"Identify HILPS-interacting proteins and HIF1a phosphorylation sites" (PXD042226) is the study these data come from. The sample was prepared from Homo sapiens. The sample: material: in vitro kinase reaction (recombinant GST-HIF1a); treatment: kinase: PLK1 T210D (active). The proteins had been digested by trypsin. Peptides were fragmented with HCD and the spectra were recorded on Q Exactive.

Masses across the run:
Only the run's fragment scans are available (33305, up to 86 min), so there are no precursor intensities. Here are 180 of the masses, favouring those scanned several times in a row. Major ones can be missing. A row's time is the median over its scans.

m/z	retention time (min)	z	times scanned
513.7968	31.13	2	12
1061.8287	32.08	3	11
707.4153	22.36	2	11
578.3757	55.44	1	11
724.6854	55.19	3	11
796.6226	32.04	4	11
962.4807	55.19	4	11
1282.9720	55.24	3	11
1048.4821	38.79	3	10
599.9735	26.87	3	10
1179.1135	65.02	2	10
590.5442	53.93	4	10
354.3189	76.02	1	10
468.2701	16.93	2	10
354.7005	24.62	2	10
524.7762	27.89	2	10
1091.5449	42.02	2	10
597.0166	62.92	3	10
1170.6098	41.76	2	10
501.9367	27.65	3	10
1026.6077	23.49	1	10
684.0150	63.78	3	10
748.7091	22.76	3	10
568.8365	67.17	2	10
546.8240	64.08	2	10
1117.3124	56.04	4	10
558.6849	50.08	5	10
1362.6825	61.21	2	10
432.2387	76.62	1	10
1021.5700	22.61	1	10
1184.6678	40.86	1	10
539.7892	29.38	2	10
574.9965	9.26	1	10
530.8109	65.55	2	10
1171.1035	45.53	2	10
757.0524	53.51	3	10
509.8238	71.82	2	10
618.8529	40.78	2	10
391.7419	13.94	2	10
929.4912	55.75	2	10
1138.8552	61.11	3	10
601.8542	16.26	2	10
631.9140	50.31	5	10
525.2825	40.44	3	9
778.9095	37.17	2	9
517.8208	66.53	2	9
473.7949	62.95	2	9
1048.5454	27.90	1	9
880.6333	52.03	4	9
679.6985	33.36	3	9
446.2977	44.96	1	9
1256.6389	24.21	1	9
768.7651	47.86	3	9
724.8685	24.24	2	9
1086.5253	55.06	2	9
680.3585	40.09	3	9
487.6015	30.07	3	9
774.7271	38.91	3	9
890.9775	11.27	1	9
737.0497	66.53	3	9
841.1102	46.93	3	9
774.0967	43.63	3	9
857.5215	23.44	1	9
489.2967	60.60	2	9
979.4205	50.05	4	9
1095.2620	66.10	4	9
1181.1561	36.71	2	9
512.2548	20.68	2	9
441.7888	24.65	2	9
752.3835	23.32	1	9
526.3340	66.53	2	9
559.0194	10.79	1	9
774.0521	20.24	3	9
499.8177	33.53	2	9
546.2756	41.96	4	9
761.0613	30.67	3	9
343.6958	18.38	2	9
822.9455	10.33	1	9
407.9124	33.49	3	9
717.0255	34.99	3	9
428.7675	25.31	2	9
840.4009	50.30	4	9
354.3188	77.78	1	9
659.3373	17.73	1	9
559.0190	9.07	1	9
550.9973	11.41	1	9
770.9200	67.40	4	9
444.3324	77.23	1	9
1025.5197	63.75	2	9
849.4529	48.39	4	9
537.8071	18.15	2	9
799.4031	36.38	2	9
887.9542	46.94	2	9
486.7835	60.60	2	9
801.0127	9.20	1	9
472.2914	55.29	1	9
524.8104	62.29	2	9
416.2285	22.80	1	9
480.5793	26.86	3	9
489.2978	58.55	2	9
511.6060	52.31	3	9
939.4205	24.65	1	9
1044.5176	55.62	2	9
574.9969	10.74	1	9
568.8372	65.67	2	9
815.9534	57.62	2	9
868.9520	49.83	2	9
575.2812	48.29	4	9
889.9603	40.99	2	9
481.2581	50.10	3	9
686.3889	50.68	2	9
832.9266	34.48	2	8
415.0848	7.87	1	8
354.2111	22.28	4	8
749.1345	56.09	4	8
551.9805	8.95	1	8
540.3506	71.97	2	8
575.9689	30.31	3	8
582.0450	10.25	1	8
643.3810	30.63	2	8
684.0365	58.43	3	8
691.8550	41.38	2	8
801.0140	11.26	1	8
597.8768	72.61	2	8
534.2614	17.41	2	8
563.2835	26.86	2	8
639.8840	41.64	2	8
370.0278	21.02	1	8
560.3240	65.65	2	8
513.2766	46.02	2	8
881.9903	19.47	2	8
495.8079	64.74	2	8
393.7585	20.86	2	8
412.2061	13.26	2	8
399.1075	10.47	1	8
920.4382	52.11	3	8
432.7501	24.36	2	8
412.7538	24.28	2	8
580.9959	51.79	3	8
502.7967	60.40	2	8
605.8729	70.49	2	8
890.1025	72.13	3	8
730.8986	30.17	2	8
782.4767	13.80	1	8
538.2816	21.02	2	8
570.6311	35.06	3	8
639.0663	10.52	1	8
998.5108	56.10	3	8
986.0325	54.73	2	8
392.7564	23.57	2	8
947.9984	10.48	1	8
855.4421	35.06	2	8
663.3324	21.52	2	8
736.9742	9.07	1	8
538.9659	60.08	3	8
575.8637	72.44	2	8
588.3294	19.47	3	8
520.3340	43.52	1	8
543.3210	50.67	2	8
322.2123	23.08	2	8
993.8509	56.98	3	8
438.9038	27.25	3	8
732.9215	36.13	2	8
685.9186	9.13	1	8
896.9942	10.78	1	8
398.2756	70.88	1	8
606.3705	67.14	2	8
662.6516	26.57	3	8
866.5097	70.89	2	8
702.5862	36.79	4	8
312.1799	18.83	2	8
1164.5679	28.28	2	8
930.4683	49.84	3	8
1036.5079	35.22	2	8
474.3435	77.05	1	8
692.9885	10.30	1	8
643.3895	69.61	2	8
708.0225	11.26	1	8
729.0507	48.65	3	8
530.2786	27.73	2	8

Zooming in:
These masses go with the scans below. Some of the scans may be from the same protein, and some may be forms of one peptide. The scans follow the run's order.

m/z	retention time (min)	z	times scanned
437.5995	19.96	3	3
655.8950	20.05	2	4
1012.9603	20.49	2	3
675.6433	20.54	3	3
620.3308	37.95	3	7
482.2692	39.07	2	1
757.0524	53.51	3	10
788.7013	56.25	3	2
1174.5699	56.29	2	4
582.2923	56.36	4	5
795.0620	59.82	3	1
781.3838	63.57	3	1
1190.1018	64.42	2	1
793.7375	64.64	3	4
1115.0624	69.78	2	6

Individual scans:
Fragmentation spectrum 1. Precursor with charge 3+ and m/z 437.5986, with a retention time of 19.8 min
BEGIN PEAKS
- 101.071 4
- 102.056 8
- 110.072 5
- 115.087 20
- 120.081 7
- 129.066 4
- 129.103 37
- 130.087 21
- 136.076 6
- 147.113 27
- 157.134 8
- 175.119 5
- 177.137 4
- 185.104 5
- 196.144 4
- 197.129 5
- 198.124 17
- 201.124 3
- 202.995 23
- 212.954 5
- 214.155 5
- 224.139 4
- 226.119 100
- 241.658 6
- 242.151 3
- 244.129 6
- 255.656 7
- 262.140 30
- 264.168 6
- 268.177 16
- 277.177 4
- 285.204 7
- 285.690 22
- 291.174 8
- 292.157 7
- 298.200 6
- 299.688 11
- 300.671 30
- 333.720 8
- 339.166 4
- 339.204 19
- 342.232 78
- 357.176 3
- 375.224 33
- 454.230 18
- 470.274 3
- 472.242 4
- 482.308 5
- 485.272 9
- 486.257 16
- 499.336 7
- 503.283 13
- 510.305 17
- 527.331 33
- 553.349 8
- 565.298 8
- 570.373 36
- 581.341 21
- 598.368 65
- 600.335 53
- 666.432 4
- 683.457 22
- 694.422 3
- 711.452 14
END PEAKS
Top candidate: KRIEAIPQIDK, probability 99%
Protein: Glutathione S-transferase class-mu 26 kDa isozyme (P08515, Schistosoma japonicum)
What each peak is: [(147.113, "y1"), (262.140, "y2"), (375.224, "y3"), (503.283, "y4"), (600.335, "y5"), (300.671, "y5^2"), (285.204, "b2"), (527.331, "b4"), (264.168, "b4^2"), (598.368, "b5"), (299.688, "b5^2"), (711.452, "b6"), (129.103, "y1-H2O"), (130.087, "y1-NH3"), (244.129, "y2-H2O"), (485.272, "y4-H2O"), (486.257, "y4-NH3"), (292.157, "y5-NH3^2"), (268.177, "b2-NH3"), (510.305, "b4-NH3"), (255.656, "b4-NH3^2"), (581.341, "b5-NH3"), (291.174, "b5-NH3^2"), (694.422, "b6-NH3"), (499.336, "a4"), (570.373, "a5"), (683.457, "a6"), (198.124, "int. PQ-CO"), (214.155, "int. QI-CO"), (226.119, "int. PQ"), (242.151, "int. QI"), (339.204, "int. IPQ"), (357.176, "int. QID"), (454.230, "int. PQID"), (470.274, "int. RIEA"), (101.071, "Imm-Q"), (102.056, "Imm-E")]

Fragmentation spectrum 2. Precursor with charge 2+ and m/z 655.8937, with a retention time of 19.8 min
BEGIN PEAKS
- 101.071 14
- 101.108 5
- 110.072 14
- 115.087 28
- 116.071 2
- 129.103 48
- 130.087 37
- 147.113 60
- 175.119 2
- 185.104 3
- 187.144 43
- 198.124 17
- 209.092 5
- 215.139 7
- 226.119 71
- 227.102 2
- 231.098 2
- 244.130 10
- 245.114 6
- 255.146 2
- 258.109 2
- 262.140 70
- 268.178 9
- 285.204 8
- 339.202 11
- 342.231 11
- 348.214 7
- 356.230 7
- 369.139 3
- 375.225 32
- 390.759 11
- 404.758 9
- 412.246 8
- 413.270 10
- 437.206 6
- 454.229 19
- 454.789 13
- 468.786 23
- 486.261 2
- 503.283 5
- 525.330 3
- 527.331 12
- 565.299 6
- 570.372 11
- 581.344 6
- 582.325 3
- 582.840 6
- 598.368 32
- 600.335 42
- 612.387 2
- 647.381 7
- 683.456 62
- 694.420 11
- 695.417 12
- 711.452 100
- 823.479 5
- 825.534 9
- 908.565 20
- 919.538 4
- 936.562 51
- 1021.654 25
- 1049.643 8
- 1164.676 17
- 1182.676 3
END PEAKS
The same neutral mass as scan 1, in a different charge state and at about the same time. Shared peaks include scan 1's b4, b5, b6, y1, y2, y3, y4 and y5.
Top candidate: KRIEAIPQIDK, probability 99%
Protein: Glutathione S-transferase class-mu 26 kDa isozyme (P08515, Schistosoma japonicum)
What each peak is: [(147.113, "y1"), (262.140, "y2"), (375.225, "y3"), (503.283, "y4"), (600.335, "y5"), (1182.676, "y10"), (285.204, "b2"), (527.331, "b4"), (598.368, "b5"), (711.452, "b6"), (356.230, "b6^2"), (404.758, "b7^2"), (936.562, "b8"), (468.786, "b8^2"), (1049.643, "b9"), (525.330, "b9^2"), (1164.676, "b10"), (582.840, "b10^2"), (129.103, "y1-H2O"), (130.087, "y1-NH3"), (244.130, "y2-H2O"), (245.114, "y2-NH3"), (486.261, "y4-NH3"), (582.325, "y5-H2O"), (268.178, "b2-NH3"), (581.344, "b5-NH3"), (694.420, "b6-NH3"), (919.538, "b8-NH3"), (101.108, "a1"), (570.372, "a5"), (683.456, "a6"), (908.565, "a8"), (1021.654, "a9"), (647.381, "parent-NH3^2"), (198.124, "int. PQ-CO"), (226.119, "int. PQ"), (339.202, "int. IPQ"), (454.229, "int. PQID"), (101.071, "Imm-Q")]

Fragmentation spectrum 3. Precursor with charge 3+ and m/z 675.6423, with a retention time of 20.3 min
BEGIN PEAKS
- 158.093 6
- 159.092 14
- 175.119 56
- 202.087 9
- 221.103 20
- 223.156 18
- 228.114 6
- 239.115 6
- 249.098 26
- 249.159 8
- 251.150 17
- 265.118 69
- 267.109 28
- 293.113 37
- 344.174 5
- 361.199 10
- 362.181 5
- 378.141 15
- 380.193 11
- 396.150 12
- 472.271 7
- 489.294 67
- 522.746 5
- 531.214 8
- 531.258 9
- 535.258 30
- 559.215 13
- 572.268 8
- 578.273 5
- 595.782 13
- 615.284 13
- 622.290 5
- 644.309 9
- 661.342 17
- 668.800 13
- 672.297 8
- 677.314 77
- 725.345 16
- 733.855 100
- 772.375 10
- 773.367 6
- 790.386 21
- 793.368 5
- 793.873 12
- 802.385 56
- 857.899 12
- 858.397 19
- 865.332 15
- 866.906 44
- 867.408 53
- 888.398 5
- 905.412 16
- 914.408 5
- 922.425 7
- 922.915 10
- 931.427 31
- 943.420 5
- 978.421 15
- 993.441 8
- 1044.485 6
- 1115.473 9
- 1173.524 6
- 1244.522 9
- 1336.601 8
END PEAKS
Top candidate: YEEHLYERDEGDKWR, probability 99%
Protein: Glutathione S-transferase class-mu 26 kDa isozyme (P08515, Schistosoma japonicum)
What each peak is: [(175.119, "y1"), (361.199, "y2"), (489.294, "y3"), (661.342, "y5"), (790.386, "y6"), (905.412, "y7"), (531.258, "y8^2"), (595.782, "y9^2"), (677.314, "y10^2"), (733.855, "y11^2"), (802.385, "y12^2"), (535.258, "y12^3"), (866.906, "y13^2"), (578.273, "y13^3"), (931.427, "y14^2"), (293.113, "b2"), (559.215, "b4"), (672.297, "b5"), (158.093, "y1-NH3"), (344.174, "y2-NH3"), (472.271, "y3-NH3"), (644.309, "y5-NH3"), (772.375, "y6-H2O"), (1044.485, "y8-NH3"), (522.746, "y8-NH3^2"), (1173.524, "y9-NH3"), (1336.601, "y10-NH3"), (668.800, "y10-NH3^2"), (725.345, "y11-NH3^2"), (793.873, "y12-NH3^2"), (857.899, "y13-H2O^2"), (858.397, "y13-NH3^2"), (922.425, "y14-H2O^2"), (922.915, "y14-NH3^2"), (265.118, "a2"), (223.156, "int. HL-CO"), (239.115, "int. EH-CO"), (249.098, "int. EH-H2O"), (251.150, "int. HL"), (267.109, "int. EH"), (362.181, "int. EHL-H2O"), (378.141, "int. EEH-H2O"), (380.193, "int. EHL"), (396.150, "int. EEH"), (159.092, "Imm-W"), (867.408, "y13^2 isotope")]

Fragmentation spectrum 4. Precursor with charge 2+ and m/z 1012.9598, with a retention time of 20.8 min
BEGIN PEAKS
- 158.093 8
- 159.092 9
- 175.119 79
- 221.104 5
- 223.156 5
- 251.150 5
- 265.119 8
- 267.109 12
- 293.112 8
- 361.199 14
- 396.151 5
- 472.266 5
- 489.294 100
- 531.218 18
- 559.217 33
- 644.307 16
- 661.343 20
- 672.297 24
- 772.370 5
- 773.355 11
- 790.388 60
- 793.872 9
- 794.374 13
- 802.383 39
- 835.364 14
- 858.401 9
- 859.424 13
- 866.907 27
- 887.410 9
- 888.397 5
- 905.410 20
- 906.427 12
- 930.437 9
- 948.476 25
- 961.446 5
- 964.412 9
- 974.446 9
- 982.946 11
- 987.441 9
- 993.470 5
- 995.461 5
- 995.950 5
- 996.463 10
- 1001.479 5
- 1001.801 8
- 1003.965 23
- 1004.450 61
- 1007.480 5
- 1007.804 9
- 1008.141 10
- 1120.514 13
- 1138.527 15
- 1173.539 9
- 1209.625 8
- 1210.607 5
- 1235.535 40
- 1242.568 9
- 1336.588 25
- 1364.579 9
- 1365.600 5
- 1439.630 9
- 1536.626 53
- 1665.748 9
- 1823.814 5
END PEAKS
The same neutral mass as scan 3, in a different charge state and at about the same time. The peaks in common include that scan's y1, y2, y3, y5, y6, y7, y12^2 and y13^2.
Top candidate: YEEHLYERDEGDKWR, probability 99%
Protein: Glutathione S-transferase class-mu 26 kDa isozyme (P08515, Schistosoma japonicum)
What each peak is: [(175.119, "y1"), (361.199, "y2"), (489.294, "y3"), (661.343, "y5"), (790.388, "y6"), (905.410, "y7"), (802.383, "y12^2"), (866.907, "y13^2"), (293.112, "b2"), (559.217, "b4"), (672.297, "b5"), (835.364, "b6"), (964.412, "b7"), (1120.514, "b8"), (1235.535, "b9"), (1364.579, "b10"), (1536.626, "b12"), (158.093, "y1-NH3"), (472.266, "y3-NH3"), (772.370, "y6-H2O"), (773.355, "y6-NH3"), (887.410, "y7-H2O"), (1173.539, "y9-NH3"), (1336.588, "y10-NH3"), (793.872, "y12-NH3^2"), (858.401, "y13-NH3^2"), (265.119, "a2"), (531.218, "a4"), (644.307, "a5"), (1004.450, "parent-NH3^2"), (223.156, "int. HL-CO"), (251.150, "int. HL"), (267.109, "int. EH"), (396.151, "int. EEH"), (159.092, "Imm-W"), (794.374, "y12-NH3^2 isotope")]

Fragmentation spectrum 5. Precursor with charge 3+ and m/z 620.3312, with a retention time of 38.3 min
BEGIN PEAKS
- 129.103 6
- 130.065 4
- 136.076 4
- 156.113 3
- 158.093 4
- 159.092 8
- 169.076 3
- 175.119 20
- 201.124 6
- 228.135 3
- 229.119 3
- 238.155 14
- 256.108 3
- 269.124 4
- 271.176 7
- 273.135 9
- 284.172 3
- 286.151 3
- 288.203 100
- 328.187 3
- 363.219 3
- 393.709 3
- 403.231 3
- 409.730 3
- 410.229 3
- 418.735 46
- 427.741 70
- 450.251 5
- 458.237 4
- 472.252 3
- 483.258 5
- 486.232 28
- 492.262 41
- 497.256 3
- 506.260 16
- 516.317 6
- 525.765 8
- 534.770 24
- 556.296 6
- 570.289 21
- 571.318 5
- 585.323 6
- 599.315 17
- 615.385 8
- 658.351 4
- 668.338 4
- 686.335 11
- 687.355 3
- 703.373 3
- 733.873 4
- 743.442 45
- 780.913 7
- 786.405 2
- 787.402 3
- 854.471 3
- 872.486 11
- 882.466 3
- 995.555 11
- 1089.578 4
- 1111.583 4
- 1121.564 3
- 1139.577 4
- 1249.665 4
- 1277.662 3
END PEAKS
Top candidate: ERAEISM[Carbamidomethyl]LEGAVLDIR, probability 75%
Protein: Glutathione S-transferase class-mu 26 kDa isozyme (P08515, Schistosoma japonicum), if the peptide is right
What each peak is: [(175.119, "y1"), (288.203, "y2"), (403.231, "y3"), (516.317, "y4"), (615.385, "y5"), (743.442, "y7"), (872.486, "y8"), (286.151, "b2"), (486.232, "b4"), (599.315, "b5"), (158.093, "y1-NH3"), (271.176, "y2-NH3"), (363.219, "y7-H2O^2"), (854.471, "y8-H2O"), (427.741, "y8-H2O^2"), (269.124, "b2-NH3"), (668.338, "b6-H2O"), (458.237, "a4"), (571.318, "a5"), (201.124, "int. IS"), (228.135, "int. GAV"), (229.119, "int. LD"), (328.187, "int. VLD")]

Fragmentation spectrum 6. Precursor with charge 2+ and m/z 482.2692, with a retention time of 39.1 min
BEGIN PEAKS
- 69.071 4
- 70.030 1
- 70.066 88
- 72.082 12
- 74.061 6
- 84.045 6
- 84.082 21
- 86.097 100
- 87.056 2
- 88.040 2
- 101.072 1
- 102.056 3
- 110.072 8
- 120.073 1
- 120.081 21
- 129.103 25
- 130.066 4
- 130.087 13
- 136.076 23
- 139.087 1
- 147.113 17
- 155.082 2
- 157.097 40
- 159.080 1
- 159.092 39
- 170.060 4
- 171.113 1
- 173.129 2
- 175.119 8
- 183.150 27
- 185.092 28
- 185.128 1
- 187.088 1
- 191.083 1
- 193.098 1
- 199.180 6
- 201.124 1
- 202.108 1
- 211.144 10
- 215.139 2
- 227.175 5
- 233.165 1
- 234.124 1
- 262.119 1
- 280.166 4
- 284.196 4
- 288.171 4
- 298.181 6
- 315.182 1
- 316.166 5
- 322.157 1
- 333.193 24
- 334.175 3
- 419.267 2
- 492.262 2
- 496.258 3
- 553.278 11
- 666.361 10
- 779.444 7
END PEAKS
Top candidate: SPILGYWK, probability 99%
Protein: Glutathione S-transferase class-mu 26 kDa isozyme (P08515, Schistosoma japonicum)
What each peak is: [(147.113, "y1"), (333.193, "y2"), (496.258, "y3"), (553.278, "y4"), (666.361, "y5"), (779.444, "y6"), (185.092, "b2"), (129.103, "y1-H2O"), (130.087, "y1-NH3"), (315.182, "y2-H2O"), (316.166, "y2-NH3"), (280.166, "b3-H2O"), (157.097, "a2"), (171.113, "int. LG"), (183.150, "int. PI-CO"), (199.180, "int. IL-CO"), (211.144, "int. PI"), (227.175, "int. IL"), (284.196, "int. ILG"), (334.175, "int. LGY"), (70.066, "Imm-P"), (84.082, "Imm-K-NH3"), (86.097, "Imm-L/I"), (136.076, "Imm-Y"), (159.092, "Imm-W")]

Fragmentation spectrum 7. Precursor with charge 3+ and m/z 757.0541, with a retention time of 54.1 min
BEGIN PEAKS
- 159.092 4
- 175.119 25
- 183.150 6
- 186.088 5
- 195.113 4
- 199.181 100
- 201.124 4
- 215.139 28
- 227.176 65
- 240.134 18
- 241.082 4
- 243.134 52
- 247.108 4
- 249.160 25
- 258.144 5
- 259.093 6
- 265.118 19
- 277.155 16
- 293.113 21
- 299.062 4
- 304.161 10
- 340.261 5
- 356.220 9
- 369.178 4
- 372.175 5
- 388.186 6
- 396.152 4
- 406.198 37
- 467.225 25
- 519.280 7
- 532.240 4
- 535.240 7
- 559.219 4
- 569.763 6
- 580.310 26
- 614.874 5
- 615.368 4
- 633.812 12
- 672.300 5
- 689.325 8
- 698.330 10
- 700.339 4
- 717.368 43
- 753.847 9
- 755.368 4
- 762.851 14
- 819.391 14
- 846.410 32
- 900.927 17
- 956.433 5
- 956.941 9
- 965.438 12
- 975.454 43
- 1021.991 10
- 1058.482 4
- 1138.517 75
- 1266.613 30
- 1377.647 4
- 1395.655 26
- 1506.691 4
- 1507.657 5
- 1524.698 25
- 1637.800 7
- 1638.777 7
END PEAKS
Top candidate: LLLEYLEEKYEEHLYER, probability 99%
Protein: Glutathione S-transferase class-mu 26 kDa isozyme (P08515, Schistosoma japonicum)
What each peak is: [(175.119, "y1"), (304.161, "y2"), (467.225, "y3"), (580.310, "y4"), (717.368, "y5"), (846.410, "y6"), (975.454, "y7"), (1138.517, "y8"), (569.763, "y8^2"), (1266.613, "y9"), (633.812, "y9^2"), (1395.655, "y10"), (698.330, "y10^2"), (1524.698, "y11"), (762.851, "y11^2"), (819.391, "y12^2"), (900.927, "y13^2"), (1021.991, "y15^2"), (227.176, "b2"), (340.261, "b3"), (700.339, "y5-NH3"), (1377.647, "y10-H2O"), (689.325, "y10-H2O^2"), (1506.691, "y11-H2O"), (753.847, "y11-H2O^2"), (956.941, "y14-NH3^2"), (199.181, "a2"), (215.139, "int. LE-CO"), (240.134, "int. EK-H2O"), (241.082, "int. EE-H2O"), (243.134, "int. LE"), (249.160, "int. YL-CO"), (258.144, "int. EK"), (259.093, "int. EE"), (265.118, "int. EY-CO"), (277.155, "int. YL"), (293.113, "int. EY"), (356.220, "int. LLE"), (372.175, "int. LEE"), (388.186, "int. LEY-H2O"), (396.152, "int. EEH"), (406.198, "int. LEY"), (519.280, "int. LLEY"), (535.240, "int. EYLE"), (559.219, "int. YEEH")]

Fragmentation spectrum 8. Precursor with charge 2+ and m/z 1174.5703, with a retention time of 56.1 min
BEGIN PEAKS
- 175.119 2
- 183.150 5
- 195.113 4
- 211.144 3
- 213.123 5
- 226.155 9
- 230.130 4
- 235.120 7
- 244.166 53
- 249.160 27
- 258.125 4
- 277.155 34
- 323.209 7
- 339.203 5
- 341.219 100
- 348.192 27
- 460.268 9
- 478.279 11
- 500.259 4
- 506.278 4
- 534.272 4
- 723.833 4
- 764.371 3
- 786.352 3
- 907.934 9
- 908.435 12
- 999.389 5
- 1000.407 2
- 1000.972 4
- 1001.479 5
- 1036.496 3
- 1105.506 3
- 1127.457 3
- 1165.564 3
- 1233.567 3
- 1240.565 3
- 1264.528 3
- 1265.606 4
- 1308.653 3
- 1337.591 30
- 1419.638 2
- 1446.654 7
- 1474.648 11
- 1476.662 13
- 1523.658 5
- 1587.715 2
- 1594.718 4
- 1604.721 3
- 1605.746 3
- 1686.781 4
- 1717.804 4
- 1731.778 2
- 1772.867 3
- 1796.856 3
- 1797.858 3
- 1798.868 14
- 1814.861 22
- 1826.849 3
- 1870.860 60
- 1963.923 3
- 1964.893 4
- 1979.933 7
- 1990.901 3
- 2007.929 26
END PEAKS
Top candidate: YIAWPLQGWQATFGGGDHPPK with a sodium ion in place of a proton (+21.982 Da); the site is not settled, probability 90%
Protein: Glutathione S-transferase class-mu 26 kDa isozyme (P08515, Schistosoma japonicum)
What each peak is: [(244.166, "y2"), (341.219, "y3"), (478.279, "y4"), (786.352, "y8"), (1105.506, "y11"), (1233.567, "y12"), (1419.638, "y13"), (1476.662, "y14"), (1604.721, "y15"), (1717.804, "y16"), (1814.861, "y17"), (907.934, "y17^2"), (1000.972, "y18^2"), (1036.496, "y19^2"), (277.155, "b2"), (348.192, "b3"), (534.272, "b4"), (1870.860, "b17"), (2007.929, "b18"), (226.155, "y2-H2O"), (323.209, "y3-H2O"), (460.268, "y4-H2O"), (1796.856, "y17-H2O"), (1990.901, "b18-NH3"), (249.160, "a2"), (506.278, "a4"), (1165.564, "parent-H2O^2"), (183.150, "int. PL-CO"), (195.113, "int. PP"), (211.144, "int. PL"), (230.130, "int. AW-CO"), (235.120, "int. HP"), (258.125, "int. AW"), (339.203, "int. PLQ"), (908.435, "y17^2 isotope"), (1001.479, "y18^2 isotope"), (1797.858, "y17-H2O isotope")]

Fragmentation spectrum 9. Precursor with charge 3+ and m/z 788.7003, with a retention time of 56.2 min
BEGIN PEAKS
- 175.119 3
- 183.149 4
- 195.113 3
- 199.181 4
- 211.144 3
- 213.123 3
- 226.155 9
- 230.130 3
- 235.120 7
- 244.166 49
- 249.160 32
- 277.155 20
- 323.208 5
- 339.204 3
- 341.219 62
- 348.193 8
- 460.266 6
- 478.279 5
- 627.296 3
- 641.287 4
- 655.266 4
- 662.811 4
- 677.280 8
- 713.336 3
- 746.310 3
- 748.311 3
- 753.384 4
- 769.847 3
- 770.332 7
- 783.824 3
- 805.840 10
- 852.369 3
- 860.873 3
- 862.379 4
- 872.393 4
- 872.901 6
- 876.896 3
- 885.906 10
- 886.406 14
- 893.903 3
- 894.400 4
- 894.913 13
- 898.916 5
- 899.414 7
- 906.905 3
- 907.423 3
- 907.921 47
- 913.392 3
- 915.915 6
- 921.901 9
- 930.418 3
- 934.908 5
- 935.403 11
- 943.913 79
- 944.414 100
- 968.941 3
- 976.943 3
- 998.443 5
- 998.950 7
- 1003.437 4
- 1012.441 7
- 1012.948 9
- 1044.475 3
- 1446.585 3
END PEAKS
Top candidate: YIAWPLQGWQATFGGGDHPPK and a calcium ion in place of two protons (+37.947 Da), position not fixed by the fragments, probability 40%
Protein: Glutathione S-transferase class-mu 26 kDa isozyme (P08515, Schistosoma japonicum), if the peptide is right
What each peak is: [(244.166, "y2"), (341.219, "y3"), (478.279, "y4"), (915.915, "y17^2"), (1044.475, "y19^2"), (277.155, "b2"), (348.193, "b3"), (1012.441, "b18^2"), (226.155, "y2-H2O"), (323.208, "y3-H2O"), (460.266, "y4-H2O"), (906.905, "y17-H2O^2"), (1003.437, "b18-H2O^2"), (249.160, "a2"), (339.204, "int. PLQ"), (1012.948, "b18^2 isotope")]

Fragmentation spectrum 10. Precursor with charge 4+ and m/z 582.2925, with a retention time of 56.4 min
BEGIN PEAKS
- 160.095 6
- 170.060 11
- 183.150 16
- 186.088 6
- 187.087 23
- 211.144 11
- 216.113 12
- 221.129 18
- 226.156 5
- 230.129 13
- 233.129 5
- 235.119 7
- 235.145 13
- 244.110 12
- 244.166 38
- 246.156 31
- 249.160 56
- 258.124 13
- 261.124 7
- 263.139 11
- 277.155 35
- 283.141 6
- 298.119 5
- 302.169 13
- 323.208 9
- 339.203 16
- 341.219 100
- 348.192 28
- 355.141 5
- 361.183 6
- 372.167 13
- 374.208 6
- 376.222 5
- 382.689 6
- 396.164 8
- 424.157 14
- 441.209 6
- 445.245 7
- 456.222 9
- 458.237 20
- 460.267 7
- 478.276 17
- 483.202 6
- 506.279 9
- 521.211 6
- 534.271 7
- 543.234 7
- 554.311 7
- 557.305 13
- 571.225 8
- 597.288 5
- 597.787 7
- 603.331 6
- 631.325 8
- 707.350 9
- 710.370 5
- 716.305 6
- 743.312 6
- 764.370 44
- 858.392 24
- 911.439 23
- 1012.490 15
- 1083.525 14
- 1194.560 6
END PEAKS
Against scan 8, this peptide measures about 21.99 Da lighter. Recurring here: that scan's b2, b3, b4, y2, y3 and y4. Moved by the same mass: scan 8's y8 to 764.370, y11 to 1083.525.
Top candidate: YIAWPLQGWQATFGGGDHPPK, probability 99%
Protein: Glutathione S-transferase class-mu 26 kDa isozyme (P08515, Schistosoma japonicum)
What each peak is: [(244.166, "y2"), (341.219, "y3"), (478.276, "y4"), (160.095, "y4^3"), (707.350, "y7"), (764.370, "y8"), (382.689, "y8^2"), (911.439, "y9"), (456.222, "y9^2"), (1012.490, "y10"), (1083.525, "y11"), (277.155, "b2"), (348.192, "b3"), (534.271, "b4"), (631.325, "b5"), (226.156, "y2-H2O"), (323.208, "y3-H2O"), (460.267, "y4-H2O"), (1194.560, "y12-NH3"), (597.288, "y12-H2O^2"), (597.787, "y12-NH3^2"), (249.160, "a2"), (506.279, "a4"), (603.331, "a5"), (183.150, "int. PL-CO"), (186.088, "int. QG"), (211.144, "int. PL"), (216.113, "int. GW-CO"), (230.129, "int. AW-CO"), (235.119, "int. HP"), (244.110, "int. GW"), (258.124, "int. AW"), (339.203, "int. PLQ"), (372.167, "int. QGW")]

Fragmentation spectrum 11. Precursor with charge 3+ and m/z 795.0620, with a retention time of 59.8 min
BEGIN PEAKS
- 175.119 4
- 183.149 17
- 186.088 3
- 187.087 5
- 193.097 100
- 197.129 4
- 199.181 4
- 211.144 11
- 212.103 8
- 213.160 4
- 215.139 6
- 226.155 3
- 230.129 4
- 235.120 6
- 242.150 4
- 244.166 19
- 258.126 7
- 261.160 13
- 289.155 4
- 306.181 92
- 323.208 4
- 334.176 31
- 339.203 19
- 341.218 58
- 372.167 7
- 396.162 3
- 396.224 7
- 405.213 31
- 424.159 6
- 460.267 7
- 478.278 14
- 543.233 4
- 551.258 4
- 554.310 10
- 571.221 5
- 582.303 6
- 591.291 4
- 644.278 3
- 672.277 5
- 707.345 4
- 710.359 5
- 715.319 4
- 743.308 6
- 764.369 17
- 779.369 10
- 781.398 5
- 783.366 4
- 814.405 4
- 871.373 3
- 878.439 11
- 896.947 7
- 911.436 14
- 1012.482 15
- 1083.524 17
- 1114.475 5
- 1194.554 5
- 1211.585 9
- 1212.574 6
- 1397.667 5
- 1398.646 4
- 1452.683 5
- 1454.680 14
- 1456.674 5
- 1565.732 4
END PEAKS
Relative to scan 10, this peptide measures about 57.02 Da heavier. Shared peaks include scan 10's y2, y3, y4, y7, y8, y9, y10 and y11. Moved by the same mass: scan 10's b2 to 334.176, b3 to 405.213, b4 to 591.291.
Top candidate: [Carbamidomethyl]-YIAWPLQGWQATFGGGDHPPK, probability 70%
Protein: Glutathione S-transferase class-mu 26 kDa isozyme (P08515, Schistosoma japonicum), if the peptide is right
What each peak is: [(244.166, "y2"), (341.218, "y3"), (478.278, "y4"), (707.345, "y7"), (764.369, "y8"), (911.436, "y9"), (1012.482, "y10"), (1083.524, "y11"), (1211.585, "y12"), (1397.667, "y13"), (1454.680, "y14"), (896.947, "y17^2"), (334.176, "b2"), (405.213, "b3"), (591.291, "b4"), (226.155, "y2-H2O"), (323.208, "y3-H2O"), (460.267, "y4-H2O"), (1194.554, "y12-NH3"), (783.366, "y15-NH3^2"), (193.097, "a1"), (306.181, "a2"), (183.149, "int. PL-CO"), (186.088, "int. QG"), (211.144, "int. PL"), (230.129, "int. AW-CO"), (235.120, "int. HP"), (242.150, "int. LQ"), (258.126, "int. AW"), (339.203, "int. PLQ"), (372.167, "int. QGW"), (396.224, "int. PLQG"), (582.303, "int. PLQGW"), (710.359, "int. PLQGWQ")]

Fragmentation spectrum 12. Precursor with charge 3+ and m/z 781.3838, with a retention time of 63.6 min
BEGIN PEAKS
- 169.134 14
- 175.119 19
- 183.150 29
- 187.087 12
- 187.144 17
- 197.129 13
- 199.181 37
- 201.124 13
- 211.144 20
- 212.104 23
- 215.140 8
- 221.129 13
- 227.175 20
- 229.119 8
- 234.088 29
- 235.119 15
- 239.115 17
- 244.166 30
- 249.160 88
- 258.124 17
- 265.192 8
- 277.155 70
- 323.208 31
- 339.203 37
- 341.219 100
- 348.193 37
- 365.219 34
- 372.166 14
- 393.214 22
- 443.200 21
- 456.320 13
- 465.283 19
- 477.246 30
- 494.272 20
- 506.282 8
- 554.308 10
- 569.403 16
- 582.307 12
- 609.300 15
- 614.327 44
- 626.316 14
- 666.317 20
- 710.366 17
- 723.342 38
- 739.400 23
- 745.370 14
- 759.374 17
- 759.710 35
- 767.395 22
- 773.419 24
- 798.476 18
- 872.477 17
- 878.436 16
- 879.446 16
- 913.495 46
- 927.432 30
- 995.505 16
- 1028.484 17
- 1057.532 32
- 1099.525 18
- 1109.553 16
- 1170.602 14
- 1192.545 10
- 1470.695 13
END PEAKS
Compared with scan 10, the neutral mass is about 15.99 Da heavier. Recurring here: that scan's b2, b3, y2 and y3. Shifted by that mass: that scan's y4 to 494.272, y7 to 723.342, y9 to 927.432, y10 to 1028.484, y11 to 1099.525.
Top candidate: YIAWPLQGWQATFGGGDH[Oxidation]PPK, probability 90%
Protein: Glutathione S-transferase class-mu 26 kDa isozyme (P08515, Schistosoma japonicum)
What each peak is: [(244.166, "y2"), (341.219, "y3"), (494.272, "y4"), (609.300, "y5"), (666.317, "y6"), (723.342, "y7"), (927.432, "y9"), (1028.484, "y10"), (1099.525, "y11"), (277.155, "b2"), (348.193, "b3"), (323.208, "y3-H2O"), (477.246, "y4-NH3"), (249.160, "a2"), (339.203, "int. PLQ"), (372.166, "int. QGW"), (582.307, "int. PLQGW"), (710.366, "int. PLQGWQ")]

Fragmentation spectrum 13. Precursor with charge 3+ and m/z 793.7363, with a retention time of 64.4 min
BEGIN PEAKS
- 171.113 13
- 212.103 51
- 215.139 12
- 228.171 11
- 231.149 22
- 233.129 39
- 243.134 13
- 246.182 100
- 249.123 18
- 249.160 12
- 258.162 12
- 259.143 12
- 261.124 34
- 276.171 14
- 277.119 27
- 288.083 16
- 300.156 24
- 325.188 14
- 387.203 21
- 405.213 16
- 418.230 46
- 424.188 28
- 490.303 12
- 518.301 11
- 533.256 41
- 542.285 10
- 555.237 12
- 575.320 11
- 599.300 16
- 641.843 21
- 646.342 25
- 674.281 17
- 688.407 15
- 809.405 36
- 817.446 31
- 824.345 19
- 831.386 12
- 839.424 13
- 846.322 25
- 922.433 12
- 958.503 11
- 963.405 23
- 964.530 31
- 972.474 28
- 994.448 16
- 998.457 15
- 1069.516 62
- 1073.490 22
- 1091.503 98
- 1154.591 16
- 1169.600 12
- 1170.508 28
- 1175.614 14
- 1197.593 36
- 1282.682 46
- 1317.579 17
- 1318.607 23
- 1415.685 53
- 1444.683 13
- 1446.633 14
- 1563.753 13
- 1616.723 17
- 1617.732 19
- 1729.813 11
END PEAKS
Top candidate: no reliable match

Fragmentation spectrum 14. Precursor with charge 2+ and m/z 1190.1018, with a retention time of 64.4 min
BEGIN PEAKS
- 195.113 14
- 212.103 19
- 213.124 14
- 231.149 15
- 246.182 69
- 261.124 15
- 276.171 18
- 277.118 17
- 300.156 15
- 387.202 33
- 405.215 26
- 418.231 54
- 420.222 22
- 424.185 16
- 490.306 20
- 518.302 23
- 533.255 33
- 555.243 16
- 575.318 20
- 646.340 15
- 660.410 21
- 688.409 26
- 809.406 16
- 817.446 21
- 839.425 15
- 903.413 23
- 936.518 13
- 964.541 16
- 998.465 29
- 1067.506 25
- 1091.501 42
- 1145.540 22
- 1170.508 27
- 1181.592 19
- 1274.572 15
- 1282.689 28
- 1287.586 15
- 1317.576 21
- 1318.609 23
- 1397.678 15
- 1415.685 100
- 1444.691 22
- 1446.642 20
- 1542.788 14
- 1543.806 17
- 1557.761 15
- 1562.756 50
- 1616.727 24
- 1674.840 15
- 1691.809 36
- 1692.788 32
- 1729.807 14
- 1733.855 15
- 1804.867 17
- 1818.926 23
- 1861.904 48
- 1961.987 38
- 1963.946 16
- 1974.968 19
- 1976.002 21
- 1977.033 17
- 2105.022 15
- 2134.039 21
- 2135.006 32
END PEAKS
Top candidate: none found

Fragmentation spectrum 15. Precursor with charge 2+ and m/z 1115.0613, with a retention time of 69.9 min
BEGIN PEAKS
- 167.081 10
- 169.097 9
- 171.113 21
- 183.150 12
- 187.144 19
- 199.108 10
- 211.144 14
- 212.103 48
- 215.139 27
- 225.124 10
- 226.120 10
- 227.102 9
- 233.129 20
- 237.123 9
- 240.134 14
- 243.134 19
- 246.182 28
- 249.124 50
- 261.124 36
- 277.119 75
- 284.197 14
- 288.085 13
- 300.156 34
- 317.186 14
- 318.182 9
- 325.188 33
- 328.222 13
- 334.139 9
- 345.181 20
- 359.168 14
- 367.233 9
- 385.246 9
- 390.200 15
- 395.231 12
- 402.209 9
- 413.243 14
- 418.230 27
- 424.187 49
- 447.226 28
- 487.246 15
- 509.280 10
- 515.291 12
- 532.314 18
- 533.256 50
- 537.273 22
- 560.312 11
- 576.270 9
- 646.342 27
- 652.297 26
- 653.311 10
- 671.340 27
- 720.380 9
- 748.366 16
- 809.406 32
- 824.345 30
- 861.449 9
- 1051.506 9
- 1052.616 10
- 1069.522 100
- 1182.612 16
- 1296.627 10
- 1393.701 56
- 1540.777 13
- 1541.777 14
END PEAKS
Top candidate: FELGLEFPNLPYYIDGDVK, probability 99%
Protein: Glutathione S-transferase class-mu 26 kDa isozyme (P08515, Schistosoma japonicum)
What each peak is: [(246.182, "y2"), (418.230, "y4"), (533.256, "y5"), (646.342, "y6"), (809.406, "y7"), (1069.522, "y9"), (1182.612, "y10"), (1393.701, "y12"), (1540.777, "y13"), (277.119, "b2"), (390.200, "b3"), (447.226, "b4"), (560.312, "b5"), (1051.506, "y9-H2O"), (671.340, "b6-H2O"), (249.124, "a2"), (532.314, "a5"), (171.113, "int. LG"), (183.150, "int. LP-CO"), (211.144, "int. LP"), (212.103, "int. PN"), (215.139, "int. EL-CO"), (225.124, "int. EL-H2O"), (233.129, "int. PY-CO"), (243.134, "int. EL"), (261.124, "int. PY"), (284.197, "int. LGL"), (288.085, "int. DGD"), (300.156, "int. ELG"), (325.188, "int. PNL"), (413.243, "int. ELGL"), (424.187, "int. PYY"), (537.273, "int. LPYY"), (652.297, "int. PYYID"), (748.366, "int. PNLPYY"), (1541.777, "y13 isotope")]

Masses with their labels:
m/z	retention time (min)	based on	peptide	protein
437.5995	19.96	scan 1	KRIEAIPQIDK	Glutathione S-transferase class-mu 26 kDa isozyme (P08515)
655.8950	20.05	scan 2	KRIEAIPQIDK	Glutathione S-transferase class-mu 26 kDa isozyme (P08515)
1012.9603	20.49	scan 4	YEEHLYERDEGDKWR	Glutathione S-transferase class-mu 26 kDa isozyme (P08515)
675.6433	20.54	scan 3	YEEHLYERDEGDKWR	Glutathione S-transferase class-mu 26 kDa isozyme (P08515)
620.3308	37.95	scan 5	ERAEISM[Carbamidomethyl]LEGAVLDIR (uncertain)	Glutathione S-transferase class-mu 26 kDa isozyme (P08515), if the peptide is right
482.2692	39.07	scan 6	SPILGYWK	Glutathione S-transferase class-mu 26 kDa isozyme (P08515)
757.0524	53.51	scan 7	LLLEYLEEKYEEHLYER	Glutathione S-transferase class-mu 26 kDa isozyme (P08515)
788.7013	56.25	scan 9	YIAWPLQGWQATFGGGDHPPK, carrying a calcium ion in place of two protons (+37.947 Da) at an undetermined site (only a guess)	Glutathione S-transferase class-mu 26 kDa isozyme (P08515), if the peptide is right
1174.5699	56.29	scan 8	YIAWPLQGWQATFGGGDHPPK and a sodium ion in place of a proton (+21.982 Da), position not fixed by the fragments	Glutathione S-transferase class-mu 26 kDa isozyme (P08515)
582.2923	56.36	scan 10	YIAWPLQGWQATFGGGDHPPK	Glutathione S-transferase class-mu 26 kDa isozyme (P08515)
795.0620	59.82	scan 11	[Carbamidomethyl]-YIAWPLQGWQATFGGGDHPPK (uncertain)	Glutathione S-transferase class-mu 26 kDa isozyme (P08515), if the peptide is right
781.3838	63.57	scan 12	YIAWPLQGWQATFGGGDH[Oxidation]PPK	Glutathione S-transferase class-mu 26 kDa isozyme (P08515)
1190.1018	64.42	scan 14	unlabelled	-
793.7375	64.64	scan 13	unlabelled	-
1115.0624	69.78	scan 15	FELGLEFPNLPYYIDGDVK	Glutathione S-transferase class-mu 26 kDa isozyme (P08515)

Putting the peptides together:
- Scans 1, 2, 3, 4, 6, 7, 8, 10, 12 and 15: 6 peptides of Glutathione S-transferase class-mu 26 kDa isozyme (P08515, Schistosoma japonicum). These scans cover residues 2-9, 19-42, 46-64, 181-191 and 198-218 of its 218 residues. Scans 5, 9 and 11 may belong here too.